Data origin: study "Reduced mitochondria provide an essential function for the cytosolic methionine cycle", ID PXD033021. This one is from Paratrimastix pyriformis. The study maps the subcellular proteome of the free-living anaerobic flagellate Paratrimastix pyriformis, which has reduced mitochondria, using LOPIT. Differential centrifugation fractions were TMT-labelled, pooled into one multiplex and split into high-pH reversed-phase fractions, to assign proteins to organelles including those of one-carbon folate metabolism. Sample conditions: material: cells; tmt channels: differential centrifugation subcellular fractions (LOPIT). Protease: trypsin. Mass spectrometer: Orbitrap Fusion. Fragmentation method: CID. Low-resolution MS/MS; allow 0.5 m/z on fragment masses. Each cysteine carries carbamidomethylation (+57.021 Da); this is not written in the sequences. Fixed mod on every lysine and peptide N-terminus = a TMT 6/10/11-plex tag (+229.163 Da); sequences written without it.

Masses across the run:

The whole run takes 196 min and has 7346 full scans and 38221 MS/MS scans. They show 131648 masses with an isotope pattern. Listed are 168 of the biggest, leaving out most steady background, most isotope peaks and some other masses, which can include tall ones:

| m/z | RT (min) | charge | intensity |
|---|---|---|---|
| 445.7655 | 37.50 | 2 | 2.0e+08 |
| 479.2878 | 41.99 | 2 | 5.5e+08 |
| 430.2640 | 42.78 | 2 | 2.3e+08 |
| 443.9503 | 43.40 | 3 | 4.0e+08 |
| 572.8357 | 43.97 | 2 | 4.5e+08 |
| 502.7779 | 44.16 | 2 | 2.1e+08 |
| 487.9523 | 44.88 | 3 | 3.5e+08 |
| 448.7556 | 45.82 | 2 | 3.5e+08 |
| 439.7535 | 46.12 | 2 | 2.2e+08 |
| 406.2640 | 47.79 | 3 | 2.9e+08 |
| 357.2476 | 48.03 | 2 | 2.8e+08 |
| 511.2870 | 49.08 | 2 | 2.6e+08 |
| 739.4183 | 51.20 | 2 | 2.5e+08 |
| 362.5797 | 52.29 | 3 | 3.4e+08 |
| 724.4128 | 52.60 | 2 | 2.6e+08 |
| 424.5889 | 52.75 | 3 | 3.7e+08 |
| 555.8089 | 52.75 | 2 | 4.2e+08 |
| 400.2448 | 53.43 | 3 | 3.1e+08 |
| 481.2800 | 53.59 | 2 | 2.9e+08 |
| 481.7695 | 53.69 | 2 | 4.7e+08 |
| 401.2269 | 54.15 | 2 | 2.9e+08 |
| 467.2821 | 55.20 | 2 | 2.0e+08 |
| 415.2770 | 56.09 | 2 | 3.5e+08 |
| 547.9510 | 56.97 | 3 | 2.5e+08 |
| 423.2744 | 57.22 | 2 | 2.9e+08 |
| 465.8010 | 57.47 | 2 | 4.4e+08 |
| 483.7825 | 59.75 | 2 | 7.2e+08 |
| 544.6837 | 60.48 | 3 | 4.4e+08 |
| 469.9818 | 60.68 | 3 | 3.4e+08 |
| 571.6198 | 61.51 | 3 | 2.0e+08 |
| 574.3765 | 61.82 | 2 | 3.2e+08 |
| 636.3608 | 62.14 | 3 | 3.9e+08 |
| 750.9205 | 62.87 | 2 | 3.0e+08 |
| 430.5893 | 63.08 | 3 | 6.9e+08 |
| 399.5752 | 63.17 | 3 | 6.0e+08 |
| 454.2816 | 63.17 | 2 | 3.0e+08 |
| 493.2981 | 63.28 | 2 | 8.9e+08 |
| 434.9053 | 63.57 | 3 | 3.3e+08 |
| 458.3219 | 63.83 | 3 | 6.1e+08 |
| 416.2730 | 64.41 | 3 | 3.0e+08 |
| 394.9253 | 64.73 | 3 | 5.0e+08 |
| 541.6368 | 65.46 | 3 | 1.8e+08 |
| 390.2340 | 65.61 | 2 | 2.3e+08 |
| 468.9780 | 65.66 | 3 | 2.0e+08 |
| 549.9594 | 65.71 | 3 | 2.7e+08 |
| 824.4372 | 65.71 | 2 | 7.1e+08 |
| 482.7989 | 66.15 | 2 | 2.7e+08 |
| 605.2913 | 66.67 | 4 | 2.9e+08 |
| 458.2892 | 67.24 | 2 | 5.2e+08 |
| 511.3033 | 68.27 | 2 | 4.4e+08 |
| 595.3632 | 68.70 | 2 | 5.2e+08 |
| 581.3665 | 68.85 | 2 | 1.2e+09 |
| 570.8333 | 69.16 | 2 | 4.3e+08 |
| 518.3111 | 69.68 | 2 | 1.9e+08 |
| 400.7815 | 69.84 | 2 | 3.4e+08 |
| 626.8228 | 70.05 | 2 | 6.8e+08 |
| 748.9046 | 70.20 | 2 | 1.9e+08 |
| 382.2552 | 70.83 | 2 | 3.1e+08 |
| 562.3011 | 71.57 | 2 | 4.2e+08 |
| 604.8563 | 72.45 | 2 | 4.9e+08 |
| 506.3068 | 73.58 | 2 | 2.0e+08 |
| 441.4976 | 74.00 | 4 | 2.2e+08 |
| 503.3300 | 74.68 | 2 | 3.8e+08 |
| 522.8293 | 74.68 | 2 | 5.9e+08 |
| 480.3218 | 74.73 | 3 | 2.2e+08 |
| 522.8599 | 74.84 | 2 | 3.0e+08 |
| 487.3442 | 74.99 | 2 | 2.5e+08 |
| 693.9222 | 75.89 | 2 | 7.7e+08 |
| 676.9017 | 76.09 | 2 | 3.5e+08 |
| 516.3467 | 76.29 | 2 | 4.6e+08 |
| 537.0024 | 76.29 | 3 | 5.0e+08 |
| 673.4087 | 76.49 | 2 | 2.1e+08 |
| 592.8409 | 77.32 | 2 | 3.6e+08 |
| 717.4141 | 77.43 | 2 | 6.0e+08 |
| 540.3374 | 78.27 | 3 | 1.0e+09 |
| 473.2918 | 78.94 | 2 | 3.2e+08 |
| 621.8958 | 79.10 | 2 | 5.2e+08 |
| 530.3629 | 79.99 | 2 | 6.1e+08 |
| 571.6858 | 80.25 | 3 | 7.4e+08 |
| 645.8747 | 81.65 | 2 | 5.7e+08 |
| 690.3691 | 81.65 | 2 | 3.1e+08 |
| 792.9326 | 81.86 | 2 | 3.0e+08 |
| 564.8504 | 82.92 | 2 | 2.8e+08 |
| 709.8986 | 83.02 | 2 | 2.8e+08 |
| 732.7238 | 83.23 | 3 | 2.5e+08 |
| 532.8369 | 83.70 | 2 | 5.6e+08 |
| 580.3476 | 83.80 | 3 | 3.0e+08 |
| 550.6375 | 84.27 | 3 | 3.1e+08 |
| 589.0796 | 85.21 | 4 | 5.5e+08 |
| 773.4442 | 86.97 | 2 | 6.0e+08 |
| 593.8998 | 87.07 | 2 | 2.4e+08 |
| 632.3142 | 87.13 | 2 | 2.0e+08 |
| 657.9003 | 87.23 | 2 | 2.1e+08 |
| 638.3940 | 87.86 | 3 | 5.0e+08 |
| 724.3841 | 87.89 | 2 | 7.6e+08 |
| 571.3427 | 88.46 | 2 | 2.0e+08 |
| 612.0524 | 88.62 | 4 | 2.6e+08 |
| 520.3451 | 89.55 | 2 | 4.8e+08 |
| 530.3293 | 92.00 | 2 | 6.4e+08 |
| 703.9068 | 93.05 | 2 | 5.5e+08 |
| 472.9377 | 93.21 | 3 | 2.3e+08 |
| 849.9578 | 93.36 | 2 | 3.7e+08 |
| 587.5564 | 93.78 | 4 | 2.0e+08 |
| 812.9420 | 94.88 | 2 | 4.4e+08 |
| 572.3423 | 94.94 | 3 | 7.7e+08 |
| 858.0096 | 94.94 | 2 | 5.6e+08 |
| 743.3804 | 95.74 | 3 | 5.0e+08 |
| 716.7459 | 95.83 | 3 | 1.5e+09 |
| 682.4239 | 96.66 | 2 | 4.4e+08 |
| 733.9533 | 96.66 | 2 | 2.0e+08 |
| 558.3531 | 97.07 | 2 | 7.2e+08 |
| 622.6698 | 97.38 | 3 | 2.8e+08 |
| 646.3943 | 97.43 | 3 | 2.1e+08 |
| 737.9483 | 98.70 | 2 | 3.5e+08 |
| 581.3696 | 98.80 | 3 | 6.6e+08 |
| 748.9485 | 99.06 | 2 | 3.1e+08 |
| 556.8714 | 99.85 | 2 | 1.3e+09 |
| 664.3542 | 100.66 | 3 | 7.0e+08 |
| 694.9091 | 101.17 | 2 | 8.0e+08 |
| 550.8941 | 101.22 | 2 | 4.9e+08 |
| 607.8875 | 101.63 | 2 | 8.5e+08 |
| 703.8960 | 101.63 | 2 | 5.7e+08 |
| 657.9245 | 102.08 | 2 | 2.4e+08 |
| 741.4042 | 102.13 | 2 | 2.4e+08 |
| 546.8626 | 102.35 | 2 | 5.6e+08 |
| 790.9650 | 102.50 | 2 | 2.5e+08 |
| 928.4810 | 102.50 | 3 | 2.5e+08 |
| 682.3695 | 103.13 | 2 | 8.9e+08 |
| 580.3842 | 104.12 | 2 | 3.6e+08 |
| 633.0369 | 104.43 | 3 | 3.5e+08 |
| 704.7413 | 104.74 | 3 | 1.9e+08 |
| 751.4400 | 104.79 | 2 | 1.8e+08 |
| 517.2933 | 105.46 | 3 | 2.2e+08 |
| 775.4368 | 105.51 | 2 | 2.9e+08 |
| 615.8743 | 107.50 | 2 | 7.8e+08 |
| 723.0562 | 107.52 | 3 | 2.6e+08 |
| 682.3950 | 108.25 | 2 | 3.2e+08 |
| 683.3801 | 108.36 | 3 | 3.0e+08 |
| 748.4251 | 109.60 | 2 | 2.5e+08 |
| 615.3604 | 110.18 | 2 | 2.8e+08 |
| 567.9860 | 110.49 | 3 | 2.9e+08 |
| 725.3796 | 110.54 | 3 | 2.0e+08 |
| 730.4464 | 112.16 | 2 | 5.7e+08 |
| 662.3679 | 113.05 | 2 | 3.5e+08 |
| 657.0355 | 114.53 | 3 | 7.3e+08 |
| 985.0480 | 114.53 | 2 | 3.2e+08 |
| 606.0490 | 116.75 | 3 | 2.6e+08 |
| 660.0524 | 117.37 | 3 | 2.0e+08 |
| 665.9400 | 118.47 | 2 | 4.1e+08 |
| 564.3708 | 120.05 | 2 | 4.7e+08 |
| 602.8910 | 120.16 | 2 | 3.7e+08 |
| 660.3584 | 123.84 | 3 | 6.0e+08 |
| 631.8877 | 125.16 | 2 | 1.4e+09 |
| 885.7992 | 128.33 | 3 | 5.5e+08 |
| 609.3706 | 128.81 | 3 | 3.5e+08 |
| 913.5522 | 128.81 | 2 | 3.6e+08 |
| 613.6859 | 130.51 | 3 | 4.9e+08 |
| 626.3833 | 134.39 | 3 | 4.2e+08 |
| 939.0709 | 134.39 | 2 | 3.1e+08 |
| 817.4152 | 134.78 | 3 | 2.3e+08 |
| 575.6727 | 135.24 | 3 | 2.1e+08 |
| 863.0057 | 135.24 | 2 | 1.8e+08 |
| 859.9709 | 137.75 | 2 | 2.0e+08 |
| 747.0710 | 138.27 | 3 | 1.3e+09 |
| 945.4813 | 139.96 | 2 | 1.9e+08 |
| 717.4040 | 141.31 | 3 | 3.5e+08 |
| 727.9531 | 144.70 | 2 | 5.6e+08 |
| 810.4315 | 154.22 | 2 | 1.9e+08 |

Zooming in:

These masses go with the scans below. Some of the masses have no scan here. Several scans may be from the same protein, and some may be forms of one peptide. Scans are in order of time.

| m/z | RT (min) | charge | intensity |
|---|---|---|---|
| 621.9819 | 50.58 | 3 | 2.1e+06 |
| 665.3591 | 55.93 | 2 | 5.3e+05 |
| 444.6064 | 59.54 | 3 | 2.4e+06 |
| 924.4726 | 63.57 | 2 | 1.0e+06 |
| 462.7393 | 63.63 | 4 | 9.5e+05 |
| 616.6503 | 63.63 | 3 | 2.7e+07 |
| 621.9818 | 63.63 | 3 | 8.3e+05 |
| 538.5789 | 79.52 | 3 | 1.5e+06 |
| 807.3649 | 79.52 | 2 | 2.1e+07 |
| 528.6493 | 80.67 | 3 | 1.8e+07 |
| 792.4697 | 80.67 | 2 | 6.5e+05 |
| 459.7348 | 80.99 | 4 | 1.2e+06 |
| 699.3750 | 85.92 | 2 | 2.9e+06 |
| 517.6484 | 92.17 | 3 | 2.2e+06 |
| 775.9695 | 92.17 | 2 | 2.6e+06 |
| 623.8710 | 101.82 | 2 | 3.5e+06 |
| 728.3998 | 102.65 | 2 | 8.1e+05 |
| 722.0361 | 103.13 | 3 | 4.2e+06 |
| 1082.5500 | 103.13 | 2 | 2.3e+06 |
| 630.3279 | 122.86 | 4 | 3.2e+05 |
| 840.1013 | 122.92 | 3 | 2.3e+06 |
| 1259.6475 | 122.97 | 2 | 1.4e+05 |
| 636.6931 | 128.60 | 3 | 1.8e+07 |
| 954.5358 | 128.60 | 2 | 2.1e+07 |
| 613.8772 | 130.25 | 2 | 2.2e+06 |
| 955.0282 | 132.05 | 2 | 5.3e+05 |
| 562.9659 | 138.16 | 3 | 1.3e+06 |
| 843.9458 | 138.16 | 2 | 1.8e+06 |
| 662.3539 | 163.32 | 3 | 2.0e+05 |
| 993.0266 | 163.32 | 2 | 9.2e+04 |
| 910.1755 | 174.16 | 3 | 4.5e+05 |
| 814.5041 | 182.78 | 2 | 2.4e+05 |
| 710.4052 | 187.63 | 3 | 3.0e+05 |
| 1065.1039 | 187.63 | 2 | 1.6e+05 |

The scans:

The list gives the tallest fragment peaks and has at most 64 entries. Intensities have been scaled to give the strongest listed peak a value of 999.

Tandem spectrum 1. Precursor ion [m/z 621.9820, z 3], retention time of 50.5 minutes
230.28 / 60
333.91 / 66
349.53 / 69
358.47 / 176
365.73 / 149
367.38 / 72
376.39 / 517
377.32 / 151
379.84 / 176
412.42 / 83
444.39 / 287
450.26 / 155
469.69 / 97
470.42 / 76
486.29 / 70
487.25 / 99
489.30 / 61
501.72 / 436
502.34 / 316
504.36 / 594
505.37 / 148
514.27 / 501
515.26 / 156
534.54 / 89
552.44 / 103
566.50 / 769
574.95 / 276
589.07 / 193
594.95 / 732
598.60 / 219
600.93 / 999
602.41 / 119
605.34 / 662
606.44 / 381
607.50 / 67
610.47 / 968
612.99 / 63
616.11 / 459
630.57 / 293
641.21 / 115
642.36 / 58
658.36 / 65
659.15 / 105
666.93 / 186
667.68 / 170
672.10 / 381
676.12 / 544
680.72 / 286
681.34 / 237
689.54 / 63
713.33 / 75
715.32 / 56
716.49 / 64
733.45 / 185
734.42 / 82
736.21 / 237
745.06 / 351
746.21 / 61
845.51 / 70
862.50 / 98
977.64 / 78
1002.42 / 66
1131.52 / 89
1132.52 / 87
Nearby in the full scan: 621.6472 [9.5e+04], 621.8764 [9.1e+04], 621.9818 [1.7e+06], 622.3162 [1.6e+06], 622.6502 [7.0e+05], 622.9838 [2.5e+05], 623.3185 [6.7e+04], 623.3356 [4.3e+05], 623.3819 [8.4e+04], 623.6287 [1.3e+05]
Suggested sequence: M(+15.99)HPFEDEQTQK
Probability correct: 0.99
Close rivals: nothing close
Marked peaks: y1 376.39, y2 504.36, y3 605.34, y4 733.45, y4 2+ 367.38, y5 862.50, y6 977.64, y6 2+ 489.30, y9 2+ 676.12, b2 514.27, b4 2+ 379.84, b5 2+ 444.39, b6 1002.42, b6 2+ 501.72, b7 1131.52, b7 2+ 566.50, b8 2+ 630.57, b9 2+ 680.72, b10 2+ 745.06, y2-NH3 487.25, y4-NH3 716.49, y5-NH3 845.51, y9-H2O 2+ 666.93, prec-H2O 3+ 616.11, y1 isotope 377.32, y2 isotope 505.37, b2 isotope 515.26, y4 isotope 734.42

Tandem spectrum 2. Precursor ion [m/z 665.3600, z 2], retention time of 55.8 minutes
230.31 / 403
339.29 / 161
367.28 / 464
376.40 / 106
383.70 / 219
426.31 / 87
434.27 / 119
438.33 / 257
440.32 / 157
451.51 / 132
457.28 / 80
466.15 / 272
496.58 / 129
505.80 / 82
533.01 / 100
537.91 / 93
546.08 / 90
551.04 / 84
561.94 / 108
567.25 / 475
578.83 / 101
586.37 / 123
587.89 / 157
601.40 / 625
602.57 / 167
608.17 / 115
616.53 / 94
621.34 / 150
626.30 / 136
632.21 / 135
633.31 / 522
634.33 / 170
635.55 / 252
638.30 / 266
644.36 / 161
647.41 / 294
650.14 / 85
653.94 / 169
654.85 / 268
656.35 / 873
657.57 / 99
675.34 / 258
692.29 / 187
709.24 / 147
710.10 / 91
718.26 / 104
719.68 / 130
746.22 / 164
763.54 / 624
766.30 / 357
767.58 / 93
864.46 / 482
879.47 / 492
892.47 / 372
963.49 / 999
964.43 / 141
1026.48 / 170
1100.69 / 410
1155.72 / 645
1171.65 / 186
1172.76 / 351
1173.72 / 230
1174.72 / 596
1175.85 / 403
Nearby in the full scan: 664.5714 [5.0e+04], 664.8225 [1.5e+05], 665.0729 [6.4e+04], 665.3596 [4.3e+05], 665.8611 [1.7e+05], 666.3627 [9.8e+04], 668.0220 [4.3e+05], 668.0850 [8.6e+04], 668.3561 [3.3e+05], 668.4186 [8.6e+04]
Suggested sequence: HAEAAGLFER
Probability correct: 0.99
Close rivals: nothing close
Marked peaks: y5 621.34, y6 692.29, y7 763.54, y8 892.47, y9 963.49, b1 367.28, b2 438.33, b3 567.25, b4 638.30, b5 709.24, b6 766.30, b7 879.47, b8 1026.48, b9 1155.72, y3-NH3 434.27, y6-NH3 675.34, a1 339.29, prec-H2O 2+ 656.35, y9 isotope 964.43

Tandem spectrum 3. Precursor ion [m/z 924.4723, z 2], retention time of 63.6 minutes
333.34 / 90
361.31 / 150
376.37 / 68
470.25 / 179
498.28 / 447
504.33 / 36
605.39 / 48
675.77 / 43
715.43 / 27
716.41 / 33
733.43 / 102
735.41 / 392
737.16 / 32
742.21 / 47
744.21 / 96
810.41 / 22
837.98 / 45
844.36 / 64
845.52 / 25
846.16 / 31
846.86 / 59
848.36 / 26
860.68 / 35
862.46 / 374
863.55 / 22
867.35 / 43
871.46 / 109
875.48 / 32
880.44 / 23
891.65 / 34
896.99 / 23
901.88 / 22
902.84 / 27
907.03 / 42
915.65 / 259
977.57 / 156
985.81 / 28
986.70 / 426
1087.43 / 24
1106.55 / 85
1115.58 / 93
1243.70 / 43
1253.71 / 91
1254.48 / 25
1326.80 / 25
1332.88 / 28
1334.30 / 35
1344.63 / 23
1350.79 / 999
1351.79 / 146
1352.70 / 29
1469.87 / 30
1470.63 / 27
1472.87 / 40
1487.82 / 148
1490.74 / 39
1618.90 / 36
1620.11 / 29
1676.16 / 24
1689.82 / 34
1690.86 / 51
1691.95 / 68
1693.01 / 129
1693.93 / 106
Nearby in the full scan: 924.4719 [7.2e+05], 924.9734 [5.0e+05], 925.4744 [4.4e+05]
Against scan 1, the neutral mass is about 15.99 Da lighter. Shared peaks include that scan's y1, y2, y3, y4, y5 and y6. Shifted by that mass: that scan's b2 to 498.28, b6 to 986.70, b7 to 1115.58.
Suggested sequence: MHPFEDEQTQK
Probability correct: 0.99
Close rivals: nothing close
Marked peaks: y1 376.37, y2 504.33, y3 605.39, y4 733.43, y5 862.46, y6 977.57, y7 1106.55, y8 1253.71, y9 1350.79, y10 1487.82, y10 2+ 744.21, b1 361.31, b2 498.28, b5 871.46, b6 986.70, b7 1115.58, b8 1243.70, b9 1344.63, b10 1472.87, y4-H2O 715.43, y4-NH3 716.41, y9-H2O 1332.88, y10-H2O 1469.87, y10-H2O 2+ 735.41, b9-H2O 1326.80, a1 333.34, a2 470.25, prec-H2O 2+ 915.65, y5 isotope 863.55, y9 isotope 1351.79

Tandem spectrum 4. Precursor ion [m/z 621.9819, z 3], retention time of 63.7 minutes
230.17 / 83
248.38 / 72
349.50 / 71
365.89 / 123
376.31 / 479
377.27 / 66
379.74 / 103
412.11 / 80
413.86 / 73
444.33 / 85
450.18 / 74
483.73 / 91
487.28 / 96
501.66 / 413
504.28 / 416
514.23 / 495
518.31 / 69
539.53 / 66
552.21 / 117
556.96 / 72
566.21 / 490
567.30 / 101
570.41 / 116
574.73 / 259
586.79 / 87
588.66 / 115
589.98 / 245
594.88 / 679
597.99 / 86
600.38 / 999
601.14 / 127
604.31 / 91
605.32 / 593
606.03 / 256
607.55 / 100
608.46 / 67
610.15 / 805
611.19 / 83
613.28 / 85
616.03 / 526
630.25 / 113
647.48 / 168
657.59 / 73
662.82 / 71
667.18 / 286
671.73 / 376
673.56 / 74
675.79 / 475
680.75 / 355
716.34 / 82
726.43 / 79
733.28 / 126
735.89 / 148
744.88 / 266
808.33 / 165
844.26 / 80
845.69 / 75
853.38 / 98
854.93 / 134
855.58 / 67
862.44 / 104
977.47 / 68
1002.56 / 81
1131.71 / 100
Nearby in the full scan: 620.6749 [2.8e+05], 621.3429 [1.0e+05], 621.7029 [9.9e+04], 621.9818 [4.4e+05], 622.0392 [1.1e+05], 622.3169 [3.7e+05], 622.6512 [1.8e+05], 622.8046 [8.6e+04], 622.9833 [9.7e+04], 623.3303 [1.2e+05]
Same precursor as scan 1, but 13 min later. Recurring here: scan 1's b9 2+, y1, y2, y3, y4, y5, y6 and y9 2+.
Suggested sequence: M(+15.99)HPFEDEQTQK
Probability correct: 0.99
Close rivals: nothing close
Marked peaks: y1 376.31, y2 504.28, y3 605.32, y4 733.28, y5 862.44, y6 977.47, y9 2+ 675.79, b2 514.23, b4 2+ 379.74, b5 2+ 444.33, b6 1002.56, b6 2+ 501.66, b7 2+ 566.21, b8 2+ 630.25, b9 2+ 680.75, y2-NH3 487.28, y4-NH3 716.34, b9-H2O 2+ 671.73, prec-H2O 3+ 616.03

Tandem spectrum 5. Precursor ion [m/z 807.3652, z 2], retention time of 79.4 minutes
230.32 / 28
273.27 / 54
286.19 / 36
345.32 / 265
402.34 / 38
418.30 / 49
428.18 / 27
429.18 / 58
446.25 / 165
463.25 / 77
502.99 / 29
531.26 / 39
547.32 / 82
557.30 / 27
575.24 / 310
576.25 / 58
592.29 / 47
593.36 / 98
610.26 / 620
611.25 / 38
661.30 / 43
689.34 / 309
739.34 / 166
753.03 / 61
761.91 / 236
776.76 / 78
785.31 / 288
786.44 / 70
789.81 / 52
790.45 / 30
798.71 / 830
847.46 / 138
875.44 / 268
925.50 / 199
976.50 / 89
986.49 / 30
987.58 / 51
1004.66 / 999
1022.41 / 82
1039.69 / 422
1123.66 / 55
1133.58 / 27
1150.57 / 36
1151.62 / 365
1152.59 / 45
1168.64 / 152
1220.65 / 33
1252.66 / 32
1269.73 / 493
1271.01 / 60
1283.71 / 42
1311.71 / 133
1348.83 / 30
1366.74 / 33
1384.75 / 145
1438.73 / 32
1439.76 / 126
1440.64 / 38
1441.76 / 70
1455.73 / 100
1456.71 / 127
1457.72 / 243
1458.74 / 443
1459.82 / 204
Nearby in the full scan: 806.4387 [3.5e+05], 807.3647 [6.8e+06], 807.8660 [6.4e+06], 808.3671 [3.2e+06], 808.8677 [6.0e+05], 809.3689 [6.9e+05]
Suggested sequence: DTENWEFCQR
Probability correct: 0.99
Close rivals: nothing close
Marked peaks: y4 610.26, y5 739.34, y6 925.50, y7 1039.69, y8 1168.64, y9 1269.73, b1 345.32, b2 446.25, b3 575.24, b4 689.34, b5 875.44, b6 1004.66, b7 1151.62, b8 1311.71, b9 1439.76, y2-NH3 286.19, y4-H2O 592.29, y4-NH3 593.36, y7-NH3 1022.41, y8-H2O 1150.57, y9-NH3 1252.66, b2-H2O 428.18, b3-H2O 557.30, b6-H2O 986.49, b6-NH3 987.58, b7-H2O 1133.58, a2 418.30, a3 547.32, a4 661.30, a5 847.46, a6 976.50, a7 1123.66, a8 1283.71, prec-H2O 2+ 798.71, b3 isotope 576.25, y4 isotope 611.25, b7 isotope 1152.59, b9 isotope 1440.64

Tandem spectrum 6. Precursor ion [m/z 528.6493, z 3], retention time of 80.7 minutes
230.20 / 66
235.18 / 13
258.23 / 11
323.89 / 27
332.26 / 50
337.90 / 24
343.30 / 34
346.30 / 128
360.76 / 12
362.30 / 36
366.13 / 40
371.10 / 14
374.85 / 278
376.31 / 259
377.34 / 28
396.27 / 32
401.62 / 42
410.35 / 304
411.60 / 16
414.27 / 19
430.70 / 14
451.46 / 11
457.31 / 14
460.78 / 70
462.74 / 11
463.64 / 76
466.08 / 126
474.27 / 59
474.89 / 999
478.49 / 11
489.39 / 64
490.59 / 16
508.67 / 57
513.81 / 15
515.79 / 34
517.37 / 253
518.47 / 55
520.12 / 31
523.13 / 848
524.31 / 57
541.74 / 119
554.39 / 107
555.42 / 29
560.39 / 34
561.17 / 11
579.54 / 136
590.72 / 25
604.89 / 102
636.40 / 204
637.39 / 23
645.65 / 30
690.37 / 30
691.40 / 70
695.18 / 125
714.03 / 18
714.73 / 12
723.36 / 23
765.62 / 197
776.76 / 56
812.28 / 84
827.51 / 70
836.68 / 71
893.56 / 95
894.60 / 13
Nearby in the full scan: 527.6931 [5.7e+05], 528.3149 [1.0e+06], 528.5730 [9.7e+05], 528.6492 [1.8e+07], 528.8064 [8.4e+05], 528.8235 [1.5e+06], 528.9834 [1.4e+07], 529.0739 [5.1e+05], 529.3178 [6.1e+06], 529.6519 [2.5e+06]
Suggested sequence: LPNHGAEIFK
Probability correct: 0.99
Close rivals: nothing close
Marked peaks: y1 376.31, y3 636.40, y4 765.62, y5 836.68, y6 893.56, y7 2+ 515.79, b1 343.30, b3 554.39, b4 691.40, b4 2+ 346.30, b5 2+ 374.85, b6 2+ 410.35, b7 2+ 474.89, b9 2+ 604.89, y1 isotope 377.34, b3 isotope 555.42, y3 isotope 637.39, y6 isotope 894.60

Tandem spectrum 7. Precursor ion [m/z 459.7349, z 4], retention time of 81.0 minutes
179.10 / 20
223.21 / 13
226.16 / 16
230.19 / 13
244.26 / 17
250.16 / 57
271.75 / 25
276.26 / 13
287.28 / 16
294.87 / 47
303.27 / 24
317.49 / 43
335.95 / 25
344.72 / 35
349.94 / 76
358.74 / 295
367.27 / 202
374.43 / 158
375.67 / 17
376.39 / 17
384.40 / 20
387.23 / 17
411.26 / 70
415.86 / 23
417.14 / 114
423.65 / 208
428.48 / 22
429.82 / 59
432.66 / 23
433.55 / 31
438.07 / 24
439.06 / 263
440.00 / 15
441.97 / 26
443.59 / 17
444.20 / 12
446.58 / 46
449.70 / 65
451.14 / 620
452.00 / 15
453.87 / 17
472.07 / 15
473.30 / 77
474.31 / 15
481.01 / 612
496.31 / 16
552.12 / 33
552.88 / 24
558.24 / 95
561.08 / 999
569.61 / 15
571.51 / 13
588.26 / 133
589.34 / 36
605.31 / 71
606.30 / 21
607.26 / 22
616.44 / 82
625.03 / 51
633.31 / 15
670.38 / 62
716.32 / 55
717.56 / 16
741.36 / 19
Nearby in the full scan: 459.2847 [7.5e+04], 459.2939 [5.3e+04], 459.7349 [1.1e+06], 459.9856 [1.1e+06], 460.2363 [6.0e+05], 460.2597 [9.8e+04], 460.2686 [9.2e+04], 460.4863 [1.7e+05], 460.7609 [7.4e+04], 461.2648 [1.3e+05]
Suggested sequence: GWDQCDLVAHLHR
Probability correct: 0.99
Close rivals: nothing close
Marked peaks: y7 2+ 423.65, y8 2+ 481.01, y9 2+ 561.08, y9 3+ 374.43, y10 2+ 625.03, y10 3+ 417.14, b2 473.30, b3 588.26, b4 716.32, b2 isotope 474.31, b3 isotope 589.34

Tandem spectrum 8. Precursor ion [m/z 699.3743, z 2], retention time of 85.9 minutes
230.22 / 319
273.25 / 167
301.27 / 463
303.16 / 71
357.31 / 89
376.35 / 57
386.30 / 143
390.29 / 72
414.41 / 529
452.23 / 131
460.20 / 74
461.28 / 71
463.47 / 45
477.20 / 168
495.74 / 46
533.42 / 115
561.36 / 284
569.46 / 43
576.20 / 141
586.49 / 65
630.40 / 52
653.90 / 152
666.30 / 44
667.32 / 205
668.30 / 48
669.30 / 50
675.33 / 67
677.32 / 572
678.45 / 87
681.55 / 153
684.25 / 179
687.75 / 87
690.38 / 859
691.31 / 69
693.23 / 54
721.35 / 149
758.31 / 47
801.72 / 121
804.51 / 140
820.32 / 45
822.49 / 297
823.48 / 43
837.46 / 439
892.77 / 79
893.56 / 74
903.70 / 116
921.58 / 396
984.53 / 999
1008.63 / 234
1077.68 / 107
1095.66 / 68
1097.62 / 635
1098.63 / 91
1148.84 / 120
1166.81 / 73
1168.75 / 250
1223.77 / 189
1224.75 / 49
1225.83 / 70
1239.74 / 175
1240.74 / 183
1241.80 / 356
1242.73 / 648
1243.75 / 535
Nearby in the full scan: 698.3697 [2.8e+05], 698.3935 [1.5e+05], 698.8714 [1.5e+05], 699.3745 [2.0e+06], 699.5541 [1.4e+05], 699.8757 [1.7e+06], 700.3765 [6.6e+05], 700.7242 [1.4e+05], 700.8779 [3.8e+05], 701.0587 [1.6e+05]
Suggested sequence: ALFCTVSSAGR
Probability correct: 0.99
Close rivals: nothing close
Marked peaks: y3 303.16, y4 390.29, y5 477.20, y7 677.32, y8 837.46, y9 984.53, y10 1097.62, b1 301.27, b2 414.41, b3 561.36, b4 721.35, b5 822.49, b6 921.58, b7 1008.63, b8 1095.66, b9 1166.81, b10 1223.77, y5-NH3 460.20, y5-H2O 2+ 230.22, b5-H2O 804.51, b8-H2O 1077.68, a1 273.25, a2 386.30, a3 533.42, prec-H2O 2+ 690.38, y7 isotope 678.45, b5 isotope 823.48, y10 isotope 1098.63, b10 isotope 1224.75

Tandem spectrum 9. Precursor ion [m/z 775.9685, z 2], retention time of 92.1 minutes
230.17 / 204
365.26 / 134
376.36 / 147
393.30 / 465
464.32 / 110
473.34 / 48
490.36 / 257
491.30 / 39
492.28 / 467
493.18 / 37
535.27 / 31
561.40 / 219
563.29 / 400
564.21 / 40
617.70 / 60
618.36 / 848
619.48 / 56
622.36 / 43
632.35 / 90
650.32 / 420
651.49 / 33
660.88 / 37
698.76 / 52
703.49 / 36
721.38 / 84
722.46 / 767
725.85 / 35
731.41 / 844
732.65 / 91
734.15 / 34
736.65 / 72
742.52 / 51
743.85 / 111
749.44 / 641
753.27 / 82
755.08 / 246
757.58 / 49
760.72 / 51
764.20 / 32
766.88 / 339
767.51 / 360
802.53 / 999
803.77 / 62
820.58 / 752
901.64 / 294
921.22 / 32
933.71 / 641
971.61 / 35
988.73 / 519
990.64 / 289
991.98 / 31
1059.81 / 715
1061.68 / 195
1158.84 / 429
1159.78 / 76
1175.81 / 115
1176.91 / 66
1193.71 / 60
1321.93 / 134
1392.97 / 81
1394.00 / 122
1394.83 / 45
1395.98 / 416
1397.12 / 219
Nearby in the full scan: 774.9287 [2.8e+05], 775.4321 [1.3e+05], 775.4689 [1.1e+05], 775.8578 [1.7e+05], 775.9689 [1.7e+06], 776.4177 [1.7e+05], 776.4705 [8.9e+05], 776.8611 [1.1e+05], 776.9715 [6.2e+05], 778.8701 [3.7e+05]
Suggested sequence: YVASVALGANK
Probability correct: 0.99
Close rivals: nothing close
Marked peaks: y1 376.36, y2 490.36, y3 561.40, y4 618.36, y5 731.41, y6 802.53, y7 901.64, y8 988.73, y9 1059.81, y10 1158.84, b1 393.30, b2 492.28, b3 563.29, b4 650.32, b5 749.44, b6 820.58, b7 933.71, b8 990.64, b9 1061.68, b10 1175.81, y2-NH3 473.34, y8-NH3 971.61, b4-H2O 632.35, a1 365.26, a2 464.32, a3 535.27, a4 622.36, prec-H2O 2+ 766.88, y2 isotope 491.30, b2 isotope 493.18, b3 isotope 564.21, y4 isotope 619.48, b4 isotope 651.49, y10 isotope 1159.78, b10 isotope 1176.91

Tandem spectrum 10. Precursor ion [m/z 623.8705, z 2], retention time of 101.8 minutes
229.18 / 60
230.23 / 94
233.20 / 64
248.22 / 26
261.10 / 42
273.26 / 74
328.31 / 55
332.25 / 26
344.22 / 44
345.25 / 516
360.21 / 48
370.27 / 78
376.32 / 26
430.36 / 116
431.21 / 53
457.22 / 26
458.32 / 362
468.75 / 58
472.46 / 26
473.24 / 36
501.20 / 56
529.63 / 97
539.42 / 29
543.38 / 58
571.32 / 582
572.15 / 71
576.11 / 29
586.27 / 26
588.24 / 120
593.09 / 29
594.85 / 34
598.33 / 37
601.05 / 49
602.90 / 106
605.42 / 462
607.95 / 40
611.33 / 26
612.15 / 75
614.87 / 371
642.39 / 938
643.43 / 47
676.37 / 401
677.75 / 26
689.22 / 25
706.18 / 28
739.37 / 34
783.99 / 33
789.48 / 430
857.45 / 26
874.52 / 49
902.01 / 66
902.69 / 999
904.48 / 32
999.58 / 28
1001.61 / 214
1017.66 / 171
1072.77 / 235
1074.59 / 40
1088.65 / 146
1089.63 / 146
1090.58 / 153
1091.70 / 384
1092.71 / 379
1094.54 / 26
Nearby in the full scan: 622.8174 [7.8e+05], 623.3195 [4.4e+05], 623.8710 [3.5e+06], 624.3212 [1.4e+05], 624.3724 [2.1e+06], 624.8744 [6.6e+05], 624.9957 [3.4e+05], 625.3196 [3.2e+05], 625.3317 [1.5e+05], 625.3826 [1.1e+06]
Suggested sequence: DLLAPYVAR
Probability correct: 0.99
Close rivals: nothing close
Marked peaks: y5 605.42, y6 676.37, y7 789.48, y8 902.69, b2 458.32, b3 571.32, b4 642.39, b7 1001.61, b8 1072.77, y2-NH3 229.18, y3-NH3 328.31, a2 430.36, a3 543.38, a6 874.52, y3 or b1 345.25, prec-H2O 2+ 614.87, b3 isotope 572.15, b4 isotope 643.43

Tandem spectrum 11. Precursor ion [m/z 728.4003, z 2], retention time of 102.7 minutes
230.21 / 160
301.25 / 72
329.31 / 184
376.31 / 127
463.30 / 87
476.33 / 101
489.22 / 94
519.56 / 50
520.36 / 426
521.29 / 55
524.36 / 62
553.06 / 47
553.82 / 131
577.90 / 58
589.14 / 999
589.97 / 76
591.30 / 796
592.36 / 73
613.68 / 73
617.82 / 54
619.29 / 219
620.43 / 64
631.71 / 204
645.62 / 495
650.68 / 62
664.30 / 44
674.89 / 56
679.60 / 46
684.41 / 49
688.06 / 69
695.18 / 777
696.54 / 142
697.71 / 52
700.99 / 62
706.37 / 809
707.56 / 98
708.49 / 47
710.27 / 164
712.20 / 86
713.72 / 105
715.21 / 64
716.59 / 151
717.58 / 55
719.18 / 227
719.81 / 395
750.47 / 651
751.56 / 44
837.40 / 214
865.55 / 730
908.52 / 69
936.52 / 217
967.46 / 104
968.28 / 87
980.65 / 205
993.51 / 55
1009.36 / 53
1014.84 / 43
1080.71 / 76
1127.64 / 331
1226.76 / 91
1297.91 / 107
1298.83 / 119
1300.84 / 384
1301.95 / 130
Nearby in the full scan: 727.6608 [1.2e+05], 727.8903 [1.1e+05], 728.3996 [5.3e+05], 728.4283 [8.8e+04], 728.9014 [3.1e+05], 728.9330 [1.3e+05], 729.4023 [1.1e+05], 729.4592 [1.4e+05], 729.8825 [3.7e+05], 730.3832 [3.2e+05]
Suggested sequence: VFDDMVGSK
Probability correct: 0.99
Close rivals: nothing close
Marked peaks: y1 376.31, y2 463.30, y3 520.36, y4 619.29, y5 750.47, y6 865.55, y7 980.65, y8 1127.64, b1 329.31, b2 476.33, b3 591.30, b4 706.37, b5 837.40, b6 936.52, b7 993.51, b8 1080.71, a1 301.25, a6 908.52, prec-H2O 2+ 719.81, y3 isotope 521.29, b3 isotope 592.36, y4 isotope 620.43, b4 isotope 707.56, y5 isotope 751.56

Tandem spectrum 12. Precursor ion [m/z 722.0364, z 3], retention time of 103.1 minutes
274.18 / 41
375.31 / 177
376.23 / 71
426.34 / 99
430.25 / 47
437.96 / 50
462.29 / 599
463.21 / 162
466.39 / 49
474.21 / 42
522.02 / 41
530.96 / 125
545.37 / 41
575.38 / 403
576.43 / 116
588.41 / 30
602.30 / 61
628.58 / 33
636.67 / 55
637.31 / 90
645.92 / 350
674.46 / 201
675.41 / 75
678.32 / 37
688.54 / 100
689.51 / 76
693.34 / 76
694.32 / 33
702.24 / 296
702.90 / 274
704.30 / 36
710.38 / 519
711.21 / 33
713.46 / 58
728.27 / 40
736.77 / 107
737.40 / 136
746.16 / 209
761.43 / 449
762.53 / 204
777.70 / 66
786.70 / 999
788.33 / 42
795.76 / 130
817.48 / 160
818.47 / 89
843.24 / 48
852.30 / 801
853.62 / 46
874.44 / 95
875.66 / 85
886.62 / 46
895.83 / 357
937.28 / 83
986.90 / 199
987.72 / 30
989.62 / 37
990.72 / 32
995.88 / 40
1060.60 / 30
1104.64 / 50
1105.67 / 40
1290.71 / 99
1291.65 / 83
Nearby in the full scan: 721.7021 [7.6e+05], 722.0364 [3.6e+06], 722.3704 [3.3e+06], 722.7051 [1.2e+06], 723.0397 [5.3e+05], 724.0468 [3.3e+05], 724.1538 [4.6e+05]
Suggested sequence: TVDGSQGGEDDISVLSTVR
Probability correct: 0.99
Close rivals: nothing close
Marked peaks: y2 274.18, y3 375.31, y4 462.29, y5 575.38, y6 674.46, y7 761.43, y9 989.62, y10 1104.64, y12 1290.71, b2 430.25, b3 545.37, b4 602.30, b6 817.48, b9 1060.60, b9 2+ 530.96, b10 2+ 588.41, b12 2+ 702.24, b13 2+ 746.16, b14 2+ 795.76, b15 2+ 852.30, b16 2+ 895.83, b12-H2O 2+ 693.34, b14-H2O 2+ 786.70, b16-H2O 2+ 886.62, b17-H2O 2+ 937.28, y12 2+ or b11 2+ 645.92, b7 or y8 874.44, y4 isotope 463.21, y5 isotope 576.43, y6 isotope 675.41, y7 isotope 762.53, b6 isotope 818.47, y10 isotope 1105.67, y12 isotope 1291.65

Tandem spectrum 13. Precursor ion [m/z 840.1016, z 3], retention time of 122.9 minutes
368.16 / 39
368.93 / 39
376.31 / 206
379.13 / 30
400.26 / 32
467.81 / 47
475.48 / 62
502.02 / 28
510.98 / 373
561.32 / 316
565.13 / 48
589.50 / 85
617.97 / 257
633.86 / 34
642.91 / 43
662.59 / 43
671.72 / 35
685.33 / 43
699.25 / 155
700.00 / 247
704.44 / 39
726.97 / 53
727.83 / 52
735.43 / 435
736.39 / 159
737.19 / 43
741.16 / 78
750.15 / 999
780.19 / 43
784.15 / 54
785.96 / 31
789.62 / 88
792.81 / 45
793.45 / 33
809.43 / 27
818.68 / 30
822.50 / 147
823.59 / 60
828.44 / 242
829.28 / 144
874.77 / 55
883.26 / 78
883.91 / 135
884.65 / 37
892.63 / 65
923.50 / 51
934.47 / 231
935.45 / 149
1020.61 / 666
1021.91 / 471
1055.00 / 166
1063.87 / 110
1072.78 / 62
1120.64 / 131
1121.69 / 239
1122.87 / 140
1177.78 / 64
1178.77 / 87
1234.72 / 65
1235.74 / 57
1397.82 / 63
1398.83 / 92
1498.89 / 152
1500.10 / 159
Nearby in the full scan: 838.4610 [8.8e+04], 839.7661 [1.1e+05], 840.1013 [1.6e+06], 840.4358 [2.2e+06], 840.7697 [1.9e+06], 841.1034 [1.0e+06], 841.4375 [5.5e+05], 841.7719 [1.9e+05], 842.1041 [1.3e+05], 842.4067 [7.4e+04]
Suggested sequence: AVGCSMVWGGYTPTSPYVK
Probability correct: 0.99
Close rivals: nothing close
Marked peaks: y1 376.31, y2 475.48, y4 735.43, y5 822.50, y6 923.50, y7 1020.61, y7 2+ 510.98, y8 1121.69, y8 2+ 561.32, y9 2+ 642.91, y11 1398.83, y11 2+ 700.00, b2 400.26, b5 704.44, b7 934.47, b8 1120.64, b9 2+ 589.50, b10 1234.72, b10 2+ 617.97, b11 1397.82, b11 2+ 699.25, b12 2+ 750.15, b15 2+ 892.63, y9-H2O 2+ 633.86, b13-H2O 2+ 789.62, b15-H2O 2+ or b15-NH3 2+ 883.91, y4 isotope 736.39, y5 isotope 823.59, b7 isotope 935.45, y8 isotope 1122.87, b10 isotope 1235.74

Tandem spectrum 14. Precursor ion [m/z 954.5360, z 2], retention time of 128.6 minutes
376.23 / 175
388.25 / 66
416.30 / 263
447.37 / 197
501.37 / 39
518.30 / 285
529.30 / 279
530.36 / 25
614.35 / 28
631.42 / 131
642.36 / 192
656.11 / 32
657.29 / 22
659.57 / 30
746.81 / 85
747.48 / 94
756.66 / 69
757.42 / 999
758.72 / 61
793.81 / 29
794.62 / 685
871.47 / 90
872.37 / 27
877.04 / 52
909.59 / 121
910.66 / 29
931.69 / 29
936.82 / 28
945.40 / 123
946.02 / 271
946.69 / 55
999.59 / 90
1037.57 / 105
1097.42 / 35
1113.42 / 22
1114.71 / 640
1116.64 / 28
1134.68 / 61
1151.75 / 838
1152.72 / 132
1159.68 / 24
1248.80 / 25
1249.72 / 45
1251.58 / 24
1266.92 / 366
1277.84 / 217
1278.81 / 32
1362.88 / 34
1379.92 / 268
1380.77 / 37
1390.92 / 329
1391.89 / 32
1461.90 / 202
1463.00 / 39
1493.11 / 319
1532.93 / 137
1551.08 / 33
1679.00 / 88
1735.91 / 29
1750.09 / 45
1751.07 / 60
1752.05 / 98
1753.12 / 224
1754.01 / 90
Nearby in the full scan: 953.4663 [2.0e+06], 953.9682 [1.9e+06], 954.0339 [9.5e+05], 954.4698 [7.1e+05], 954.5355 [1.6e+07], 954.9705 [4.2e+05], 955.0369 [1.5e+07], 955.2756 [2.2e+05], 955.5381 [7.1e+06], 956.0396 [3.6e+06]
Suggested sequence: WLLDNQDYIAAK
Probability correct: 0.99
Close rivals: nothing close
Marked peaks: y1 376.23, y2 447.37, y3 518.30, y4 631.42, y5 794.62, y6 909.59, y7 1037.57, y8 1151.75, y9 1266.92, y10 1379.92, y11 1493.11, y11 2+ 746.81, b1 416.30, b2 529.30, b3 642.36, b4 757.42, b5 871.47, b6 999.59, b7 1114.71, b8 1277.84, b9 1390.92, b10 1461.90, b11 1532.93, y8-NH3 1134.68, y9-H2O 1248.80, a1 388.25, prec-H2O 2+ 945.40, b2 isotope 530.36, b5 isotope 872.37, y6 isotope 910.66, y8 isotope 1152.72, b8 isotope 1278.81, y10 isotope 1380.77, b9 isotope 1391.89, b10 isotope 1463.00

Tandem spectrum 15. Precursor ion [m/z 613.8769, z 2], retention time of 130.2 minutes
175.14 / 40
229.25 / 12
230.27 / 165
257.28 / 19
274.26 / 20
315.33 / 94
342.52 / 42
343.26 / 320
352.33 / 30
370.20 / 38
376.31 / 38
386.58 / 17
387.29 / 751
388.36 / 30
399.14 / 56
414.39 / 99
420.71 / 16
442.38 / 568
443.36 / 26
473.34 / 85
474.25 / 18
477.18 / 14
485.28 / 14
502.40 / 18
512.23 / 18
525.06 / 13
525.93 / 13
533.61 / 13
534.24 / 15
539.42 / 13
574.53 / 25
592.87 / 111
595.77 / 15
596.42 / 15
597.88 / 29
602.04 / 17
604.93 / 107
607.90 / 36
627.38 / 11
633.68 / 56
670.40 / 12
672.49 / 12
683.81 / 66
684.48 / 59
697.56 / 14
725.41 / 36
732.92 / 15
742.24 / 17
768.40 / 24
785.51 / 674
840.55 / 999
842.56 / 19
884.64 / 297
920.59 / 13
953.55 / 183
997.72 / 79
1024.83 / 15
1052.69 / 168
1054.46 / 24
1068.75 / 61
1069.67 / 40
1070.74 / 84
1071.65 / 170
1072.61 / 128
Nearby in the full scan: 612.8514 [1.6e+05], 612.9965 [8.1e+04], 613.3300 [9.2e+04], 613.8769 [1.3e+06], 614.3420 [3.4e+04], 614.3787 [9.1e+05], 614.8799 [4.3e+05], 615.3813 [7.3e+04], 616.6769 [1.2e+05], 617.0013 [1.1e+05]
Suggested sequence: LVPWDLVR
Probability correct: 0.98
Close rivals: nothing close
Marked peaks: y1 175.14, y2 274.26, y3 387.29, y6 785.51, y7 884.64, b1 343.26, b2 442.38, b4 725.41, b5 840.55, b6 953.55, b7 1052.69, y3-NH3 370.20, y6-NH3 768.40, a1 315.33, a2 414.39, prec-H2O 2+ 604.93, y3 isotope 388.36, b2 isotope 443.36

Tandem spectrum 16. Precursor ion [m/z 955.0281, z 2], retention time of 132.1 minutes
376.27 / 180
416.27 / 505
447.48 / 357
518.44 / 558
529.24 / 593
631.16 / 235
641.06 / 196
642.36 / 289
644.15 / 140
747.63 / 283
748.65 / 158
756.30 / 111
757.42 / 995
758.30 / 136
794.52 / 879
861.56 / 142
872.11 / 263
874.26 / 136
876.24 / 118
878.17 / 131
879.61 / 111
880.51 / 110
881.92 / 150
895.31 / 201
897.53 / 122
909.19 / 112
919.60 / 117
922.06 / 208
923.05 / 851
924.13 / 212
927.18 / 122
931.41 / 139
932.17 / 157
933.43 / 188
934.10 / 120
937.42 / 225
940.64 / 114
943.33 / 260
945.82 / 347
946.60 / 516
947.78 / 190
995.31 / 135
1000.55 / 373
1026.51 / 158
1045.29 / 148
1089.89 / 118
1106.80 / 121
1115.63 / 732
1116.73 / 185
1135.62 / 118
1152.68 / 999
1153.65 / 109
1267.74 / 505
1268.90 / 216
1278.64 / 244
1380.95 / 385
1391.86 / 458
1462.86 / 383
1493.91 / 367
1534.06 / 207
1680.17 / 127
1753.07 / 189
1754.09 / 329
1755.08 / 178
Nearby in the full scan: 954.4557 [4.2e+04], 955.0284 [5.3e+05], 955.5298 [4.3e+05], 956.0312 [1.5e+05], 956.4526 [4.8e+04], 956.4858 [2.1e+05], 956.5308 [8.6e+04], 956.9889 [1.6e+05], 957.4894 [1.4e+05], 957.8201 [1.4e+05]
Suggested sequence: WLLDNQ(+0.98)DYIAAK
Probability correct: 0.50
Close rivals: WLLDN(+0.98)QDYIAAK (0.50)
Marked peaks, taking the likeliest candidate: y1 376.27, y2 447.48, y3 518.44, y5 794.52, y8 1152.68, y9 1267.74, y10 1380.95, y11 1493.91, y11 2+ 747.63, b1 416.27, b2 529.24, b3 642.36, b4 757.42, b6 1000.55, b7 1115.63, b8 1278.64, b9 1391.86, b10 1462.86, y8-NH3 1135.62, prec-H2O 2+ 945.82, b4 isotope 758.30, b7 isotope 1116.73, y8 isotope 1153.65, y9 isotope 1268.90

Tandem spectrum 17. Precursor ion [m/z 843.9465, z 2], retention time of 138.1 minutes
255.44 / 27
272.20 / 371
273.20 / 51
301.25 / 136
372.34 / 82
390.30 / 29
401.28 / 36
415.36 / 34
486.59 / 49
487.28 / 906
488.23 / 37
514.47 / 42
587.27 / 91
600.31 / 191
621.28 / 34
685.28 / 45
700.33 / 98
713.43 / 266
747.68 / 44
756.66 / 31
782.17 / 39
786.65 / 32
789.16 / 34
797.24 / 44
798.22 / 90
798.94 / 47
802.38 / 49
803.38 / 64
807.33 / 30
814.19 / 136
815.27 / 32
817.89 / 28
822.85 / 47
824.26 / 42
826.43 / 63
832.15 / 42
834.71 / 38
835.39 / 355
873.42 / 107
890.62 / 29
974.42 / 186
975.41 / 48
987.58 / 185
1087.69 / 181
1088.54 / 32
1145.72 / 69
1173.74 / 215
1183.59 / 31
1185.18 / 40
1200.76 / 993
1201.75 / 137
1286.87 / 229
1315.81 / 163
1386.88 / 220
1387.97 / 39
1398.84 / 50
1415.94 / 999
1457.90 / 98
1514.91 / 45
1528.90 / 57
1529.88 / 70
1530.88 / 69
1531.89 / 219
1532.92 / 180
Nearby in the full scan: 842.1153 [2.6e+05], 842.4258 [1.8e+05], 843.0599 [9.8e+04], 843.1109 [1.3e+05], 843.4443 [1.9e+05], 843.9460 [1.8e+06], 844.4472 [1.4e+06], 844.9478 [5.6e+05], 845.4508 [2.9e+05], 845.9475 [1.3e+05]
Suggested sequence: AADLLCNWLEPR
Probability correct: 0.99
Close rivals: nothing close
Marked peaks: y2 272.20, y3 401.28, y4 514.47, y5 700.33, y6 814.19, y7 974.42, y8 1087.69, y9 1200.76, y10 1315.81, y11 1386.88, b1 301.25, b2 372.34, b3 487.28, b4 600.31, b5 713.43, b6 873.42, b7 987.58, b8 1173.74, b9 1286.87, b10 1415.94, y9-NH3 1183.59, b10-NH3 1398.84, a8 1145.72, prec-H2O 2+ 835.39, b3 isotope 488.23, y6 isotope 815.27, y7 isotope 975.41, y8 isotope 1088.54, y9 isotope 1201.75, y11 isotope 1387.97

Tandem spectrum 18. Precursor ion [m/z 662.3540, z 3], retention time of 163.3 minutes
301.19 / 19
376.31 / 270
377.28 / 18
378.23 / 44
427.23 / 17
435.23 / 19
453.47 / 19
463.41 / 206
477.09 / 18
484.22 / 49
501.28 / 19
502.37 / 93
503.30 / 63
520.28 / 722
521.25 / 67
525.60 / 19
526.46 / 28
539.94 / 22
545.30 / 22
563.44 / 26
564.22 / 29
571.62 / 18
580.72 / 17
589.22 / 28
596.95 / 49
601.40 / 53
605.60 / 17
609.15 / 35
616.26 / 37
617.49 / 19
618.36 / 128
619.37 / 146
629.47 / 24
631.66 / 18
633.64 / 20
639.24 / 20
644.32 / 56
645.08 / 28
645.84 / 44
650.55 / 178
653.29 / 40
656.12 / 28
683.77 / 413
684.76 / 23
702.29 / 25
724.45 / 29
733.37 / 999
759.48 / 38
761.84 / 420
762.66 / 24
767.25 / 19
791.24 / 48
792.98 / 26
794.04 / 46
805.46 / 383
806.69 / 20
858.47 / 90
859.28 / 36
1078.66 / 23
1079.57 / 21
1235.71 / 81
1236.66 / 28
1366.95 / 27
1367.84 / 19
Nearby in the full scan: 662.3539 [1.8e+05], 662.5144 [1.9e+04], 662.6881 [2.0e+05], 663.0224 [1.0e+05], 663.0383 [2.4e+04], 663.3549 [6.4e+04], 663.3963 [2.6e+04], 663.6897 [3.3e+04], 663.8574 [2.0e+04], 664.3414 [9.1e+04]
Against scan 11, the neutral mass is about 529.25 Da heavier. Recurring here: that scan's y1, y2, y3 and y4. Moved by the same mass: that scan's b1 to 858.47 (b5 here), b4 to 1235.71 (b8 here).
Suggested sequence: EWLTVFDDMVGSK
Probability correct: 0.99
Close rivals: nothing close
Marked peaks: y1 376.31, y2 463.41, y3 520.28, y4 619.37, y8 2+ 564.22, b2 545.30, b4 759.48, b5 858.47, b8 1235.71, b8 2+ 618.36, b9 2+ 683.77, b10 2+ 733.37, b11 2+ 761.84, b12 2+ 805.46, y3-H2O 502.37, y4-H2O 601.40, b10-H2O 2+ 724.45, y1 isotope 377.28, y3 isotope 521.25, b5 isotope 859.28, b8 isotope 1236.66

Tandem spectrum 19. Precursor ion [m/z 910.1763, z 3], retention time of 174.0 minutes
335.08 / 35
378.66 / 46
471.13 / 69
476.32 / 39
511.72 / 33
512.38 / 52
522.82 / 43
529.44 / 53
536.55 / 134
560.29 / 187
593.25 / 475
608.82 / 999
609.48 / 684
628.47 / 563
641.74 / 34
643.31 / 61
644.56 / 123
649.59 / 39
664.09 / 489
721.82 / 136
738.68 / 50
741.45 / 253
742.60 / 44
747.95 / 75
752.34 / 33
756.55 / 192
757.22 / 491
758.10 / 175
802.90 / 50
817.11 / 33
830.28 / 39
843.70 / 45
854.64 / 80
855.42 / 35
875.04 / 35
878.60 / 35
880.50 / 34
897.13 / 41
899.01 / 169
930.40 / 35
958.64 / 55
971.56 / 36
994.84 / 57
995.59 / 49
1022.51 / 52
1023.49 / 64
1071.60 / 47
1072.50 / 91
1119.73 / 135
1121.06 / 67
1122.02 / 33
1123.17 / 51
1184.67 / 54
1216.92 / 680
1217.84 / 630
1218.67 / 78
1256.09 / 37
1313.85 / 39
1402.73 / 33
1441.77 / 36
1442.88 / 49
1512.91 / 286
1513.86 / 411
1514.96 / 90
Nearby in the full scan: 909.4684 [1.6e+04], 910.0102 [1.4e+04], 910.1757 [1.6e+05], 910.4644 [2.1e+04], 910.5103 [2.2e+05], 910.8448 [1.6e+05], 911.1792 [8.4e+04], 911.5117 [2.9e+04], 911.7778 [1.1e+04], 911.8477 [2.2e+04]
Suggested sequence: NDALLSDLLAADAPPPALPDGLLAR
Probability correct: 0.99
Close rivals: nothing close
Marked peaks: y5 529.44, y7 741.45, y8 854.64, y11 1119.73, y11 2+ 560.29, y12 1216.92, y12 2+ 608.82, y14 1402.73, b4 643.31, b5 756.55, b6 843.70, b7 958.64, b8 1071.60, b8 2+ 536.55, b9 1184.67, b10 2+ 628.47, b11 2+ 664.09, b12 1441.77, b12 2+ 721.82, b13 1512.91, b13 2+ 757.22, b18 2+ 994.84, b13-H2O 2+ 747.95, y6 or y13 2+ 644.56, y7 isotope 742.60, y12 isotope 1217.84

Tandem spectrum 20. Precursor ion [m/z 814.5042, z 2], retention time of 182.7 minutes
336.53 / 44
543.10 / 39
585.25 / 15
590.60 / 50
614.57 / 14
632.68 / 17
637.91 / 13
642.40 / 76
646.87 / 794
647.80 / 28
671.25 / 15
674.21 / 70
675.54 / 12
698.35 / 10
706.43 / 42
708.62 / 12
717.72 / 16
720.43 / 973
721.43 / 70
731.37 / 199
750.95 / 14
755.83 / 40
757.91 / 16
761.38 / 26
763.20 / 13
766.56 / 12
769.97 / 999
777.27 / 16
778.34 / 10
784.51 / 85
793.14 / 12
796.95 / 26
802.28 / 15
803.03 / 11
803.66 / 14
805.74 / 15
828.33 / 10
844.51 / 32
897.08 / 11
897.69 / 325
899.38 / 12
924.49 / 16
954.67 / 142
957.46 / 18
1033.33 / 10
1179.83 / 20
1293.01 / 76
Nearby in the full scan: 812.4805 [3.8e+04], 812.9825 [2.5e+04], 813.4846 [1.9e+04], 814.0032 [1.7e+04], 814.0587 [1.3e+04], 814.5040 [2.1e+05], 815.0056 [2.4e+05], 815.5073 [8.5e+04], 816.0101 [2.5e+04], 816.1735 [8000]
Suggested sequence: LVTQLLGPQIFVA
Probability correct: 0.99
Close rivals: nothing close
Marked peaks: y6 674.21, y7 731.37, y8 844.51, b5 784.51, b6 897.69, b7 954.67, b9 1179.83, b10 1293.01

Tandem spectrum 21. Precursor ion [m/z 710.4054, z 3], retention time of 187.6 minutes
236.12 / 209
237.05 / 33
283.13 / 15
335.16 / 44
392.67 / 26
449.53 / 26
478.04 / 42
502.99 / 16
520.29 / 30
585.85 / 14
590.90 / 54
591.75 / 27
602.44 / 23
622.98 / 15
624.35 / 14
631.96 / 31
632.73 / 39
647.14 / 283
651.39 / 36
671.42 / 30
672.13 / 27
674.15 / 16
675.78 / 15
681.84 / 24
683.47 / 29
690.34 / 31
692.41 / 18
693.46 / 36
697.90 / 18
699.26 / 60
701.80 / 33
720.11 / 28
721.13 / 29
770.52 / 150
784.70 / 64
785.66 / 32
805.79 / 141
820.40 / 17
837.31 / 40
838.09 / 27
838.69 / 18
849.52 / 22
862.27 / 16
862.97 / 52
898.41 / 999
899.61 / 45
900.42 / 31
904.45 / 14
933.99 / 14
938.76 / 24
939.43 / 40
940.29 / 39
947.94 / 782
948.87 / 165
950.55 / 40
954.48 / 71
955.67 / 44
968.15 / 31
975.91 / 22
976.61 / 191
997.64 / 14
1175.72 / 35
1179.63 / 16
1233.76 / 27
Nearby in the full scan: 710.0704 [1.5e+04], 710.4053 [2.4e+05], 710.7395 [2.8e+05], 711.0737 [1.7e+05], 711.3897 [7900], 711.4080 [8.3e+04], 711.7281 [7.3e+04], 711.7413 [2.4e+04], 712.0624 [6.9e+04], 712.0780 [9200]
Suggested sequence: LVTQLLGPQIFVANAVGC
Probability correct: 0.90
Close rivals: nothing close
Marked peaks: y2 236.12, y3 335.16, y5 520.29, y7 690.34, y8 837.31, y9 950.55, y11 1175.72, b4 671.42, b5 784.70, b10 2+ 647.14, b13 2+ 805.79, b15 2+ 898.41, b16 2+ 947.94, b5 isotope 785.66

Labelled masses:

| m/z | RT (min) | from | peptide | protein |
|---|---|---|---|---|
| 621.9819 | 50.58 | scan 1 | M(+15.99)HPFEDEQTQK | Pyruvate:ferredoxin oxidoreductase (A0ABQ8UEB4) |
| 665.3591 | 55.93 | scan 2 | HAEAAGLFER | tRNA-splicing endonuclease positive effector (A0ABQ8U5S2) |
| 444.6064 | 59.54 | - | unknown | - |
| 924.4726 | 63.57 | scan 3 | MHPFEDEQTQK | Pyruvate:ferredoxin oxidoreductase (A0ABQ8UEB4) |
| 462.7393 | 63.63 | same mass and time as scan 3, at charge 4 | MHPFEDEQTQK | Pyruvate:ferredoxin oxidoreductase (A0ABQ8UEB4) |
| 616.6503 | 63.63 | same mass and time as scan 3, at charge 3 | MHPFEDEQTQK | Pyruvate:ferredoxin oxidoreductase (A0ABQ8UEB4) |
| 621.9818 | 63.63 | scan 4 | M(+15.99)HPFEDEQTQK | Pyruvate:ferredoxin oxidoreductase (A0ABQ8UEB4) |
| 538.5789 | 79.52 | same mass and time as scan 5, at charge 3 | DTENWEFCQR | Pyruvate:ferredoxin oxidoreductase (A0ABQ8UEB4) |
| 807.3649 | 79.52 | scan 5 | DTENWEFCQR | Pyruvate:ferredoxin oxidoreductase (A0ABQ8UEB4) |
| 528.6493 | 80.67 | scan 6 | LPNHGAEIFK | Pyruvate:ferredoxin oxidoreductase (A0ABQ8UEB4) |
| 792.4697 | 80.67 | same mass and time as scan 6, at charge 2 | LPNHGAEIFK | Pyruvate:ferredoxin oxidoreductase (A0ABQ8UEB4) |
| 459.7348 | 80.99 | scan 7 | GWDQCDLVAHLHR | tRNA-splicing endonuclease positive effector (A0ABQ8U5S2) |
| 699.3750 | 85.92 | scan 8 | ALFCTVSSAGR | tRNA-splicing endonuclease positive effector (A0ABQ8U5S2) |
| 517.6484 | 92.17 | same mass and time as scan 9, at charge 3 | YVASVALGANK | Pyruvate:ferredoxin oxidoreductase (A0ABQ8UEB4) |
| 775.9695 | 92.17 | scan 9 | YVASVALGANK | Pyruvate:ferredoxin oxidoreductase (A0ABQ8UEB4) |
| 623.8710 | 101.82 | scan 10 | DLLAPYVAR | tRNA-splicing endonuclease positive effector (A0ABQ8U5S2) |
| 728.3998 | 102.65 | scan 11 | VFDDMVGSK | Pyruvate:ferredoxin oxidoreductase (A0ABQ8UEB4) |
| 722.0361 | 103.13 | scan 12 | TVDGSQGGEDDISVLSTVR | tRNA-splicing endonuclease positive effector (A0ABQ8U5S2) |
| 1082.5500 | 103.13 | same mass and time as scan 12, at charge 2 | TVDGSQGGEDDISVLSTVR | tRNA-splicing endonuclease positive effector (A0ABQ8U5S2) |
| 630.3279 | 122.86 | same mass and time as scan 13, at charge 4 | AVGCSMVWGGYTPTSPYVK | Pyruvate:ferredoxin oxidoreductase (A0ABQ8UEB4) |
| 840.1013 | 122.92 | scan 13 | AVGCSMVWGGYTPTSPYVK | Pyruvate:ferredoxin oxidoreductase (A0ABQ8UEB4) |
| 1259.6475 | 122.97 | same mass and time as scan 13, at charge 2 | AVGCSMVWGGYTPTSPYVK | Pyruvate:ferredoxin oxidoreductase (A0ABQ8UEB4) |
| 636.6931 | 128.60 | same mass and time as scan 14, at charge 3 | WLLDNQDYIAAK | Pyruvate:ferredoxin oxidoreductase (A0ABQ8UEB4) |
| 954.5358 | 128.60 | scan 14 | WLLDNQDYIAAK | Pyruvate:ferredoxin oxidoreductase (A0ABQ8UEB4) |
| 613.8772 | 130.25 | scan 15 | LVPWDLVR | tRNA-splicing endonuclease positive effector (A0ABQ8U5S2) |
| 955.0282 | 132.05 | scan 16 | WLLDNQ(+0.98)DYIAAK (site uncertain) | Pyruvate:ferredoxin oxidoreductase (A0ABQ8UEB4) |
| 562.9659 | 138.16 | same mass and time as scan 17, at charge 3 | AADLLCNWLEPR | tRNA-splicing endonuclease positive effector (A0ABQ8U5S2) |
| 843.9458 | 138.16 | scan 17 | AADLLCNWLEPR | tRNA-splicing endonuclease positive effector (A0ABQ8U5S2) |
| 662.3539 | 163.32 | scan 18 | EWLTVFDDMVGSK | Pyruvate:ferredoxin oxidoreductase (A0ABQ8UEB4) |
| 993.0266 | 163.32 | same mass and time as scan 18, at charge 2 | EWLTVFDDMVGSK | Pyruvate:ferredoxin oxidoreductase (A0ABQ8UEB4) |
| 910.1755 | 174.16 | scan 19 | NDALLSDLLAADAPPPALPDGLLAR | tRNA-splicing endonuclease positive effector (A0ABQ8U5S2) |
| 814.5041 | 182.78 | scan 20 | LVTQLLGPQIFVA | Pyruvate:ferredoxin oxidoreductase (A0ABQ8UEB4) |
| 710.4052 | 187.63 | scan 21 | LVTQLLGPQIFVANAVGC | Pyruvate:ferredoxin oxidoreductase (A0ABQ8UEB4) |
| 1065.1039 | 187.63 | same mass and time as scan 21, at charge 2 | LVTQLLGPQIFVANAVGC | Pyruvate:ferredoxin oxidoreductase (A0ABQ8UEB4) |

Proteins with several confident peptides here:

- Scans 1, 3, 4, 5, 6, 9, 11, 13, 14, 16, 18, 20 and 21: 10 peptides of Pyruvate:ferredoxin oxidoreductase (PAPYR_7937, A0ABQ8UEB4). These scans cover residues 814-844, 875-907, 934-946, 969-980 and 1061-1071 of its 1274 residues.
- Scans 2, 7, 8, 10, 12, 15, 17 and 19: 8 peptides of tRNA-splicing endonuclease positive effector (PAPYR_10549, A0ABQ8U5S2). These scans cover residues 115-122, 568-592, 632-642, 835-853, 1494-1506, 1991-2000, 2437-2448 and 2759-2767 of its 3214 residues.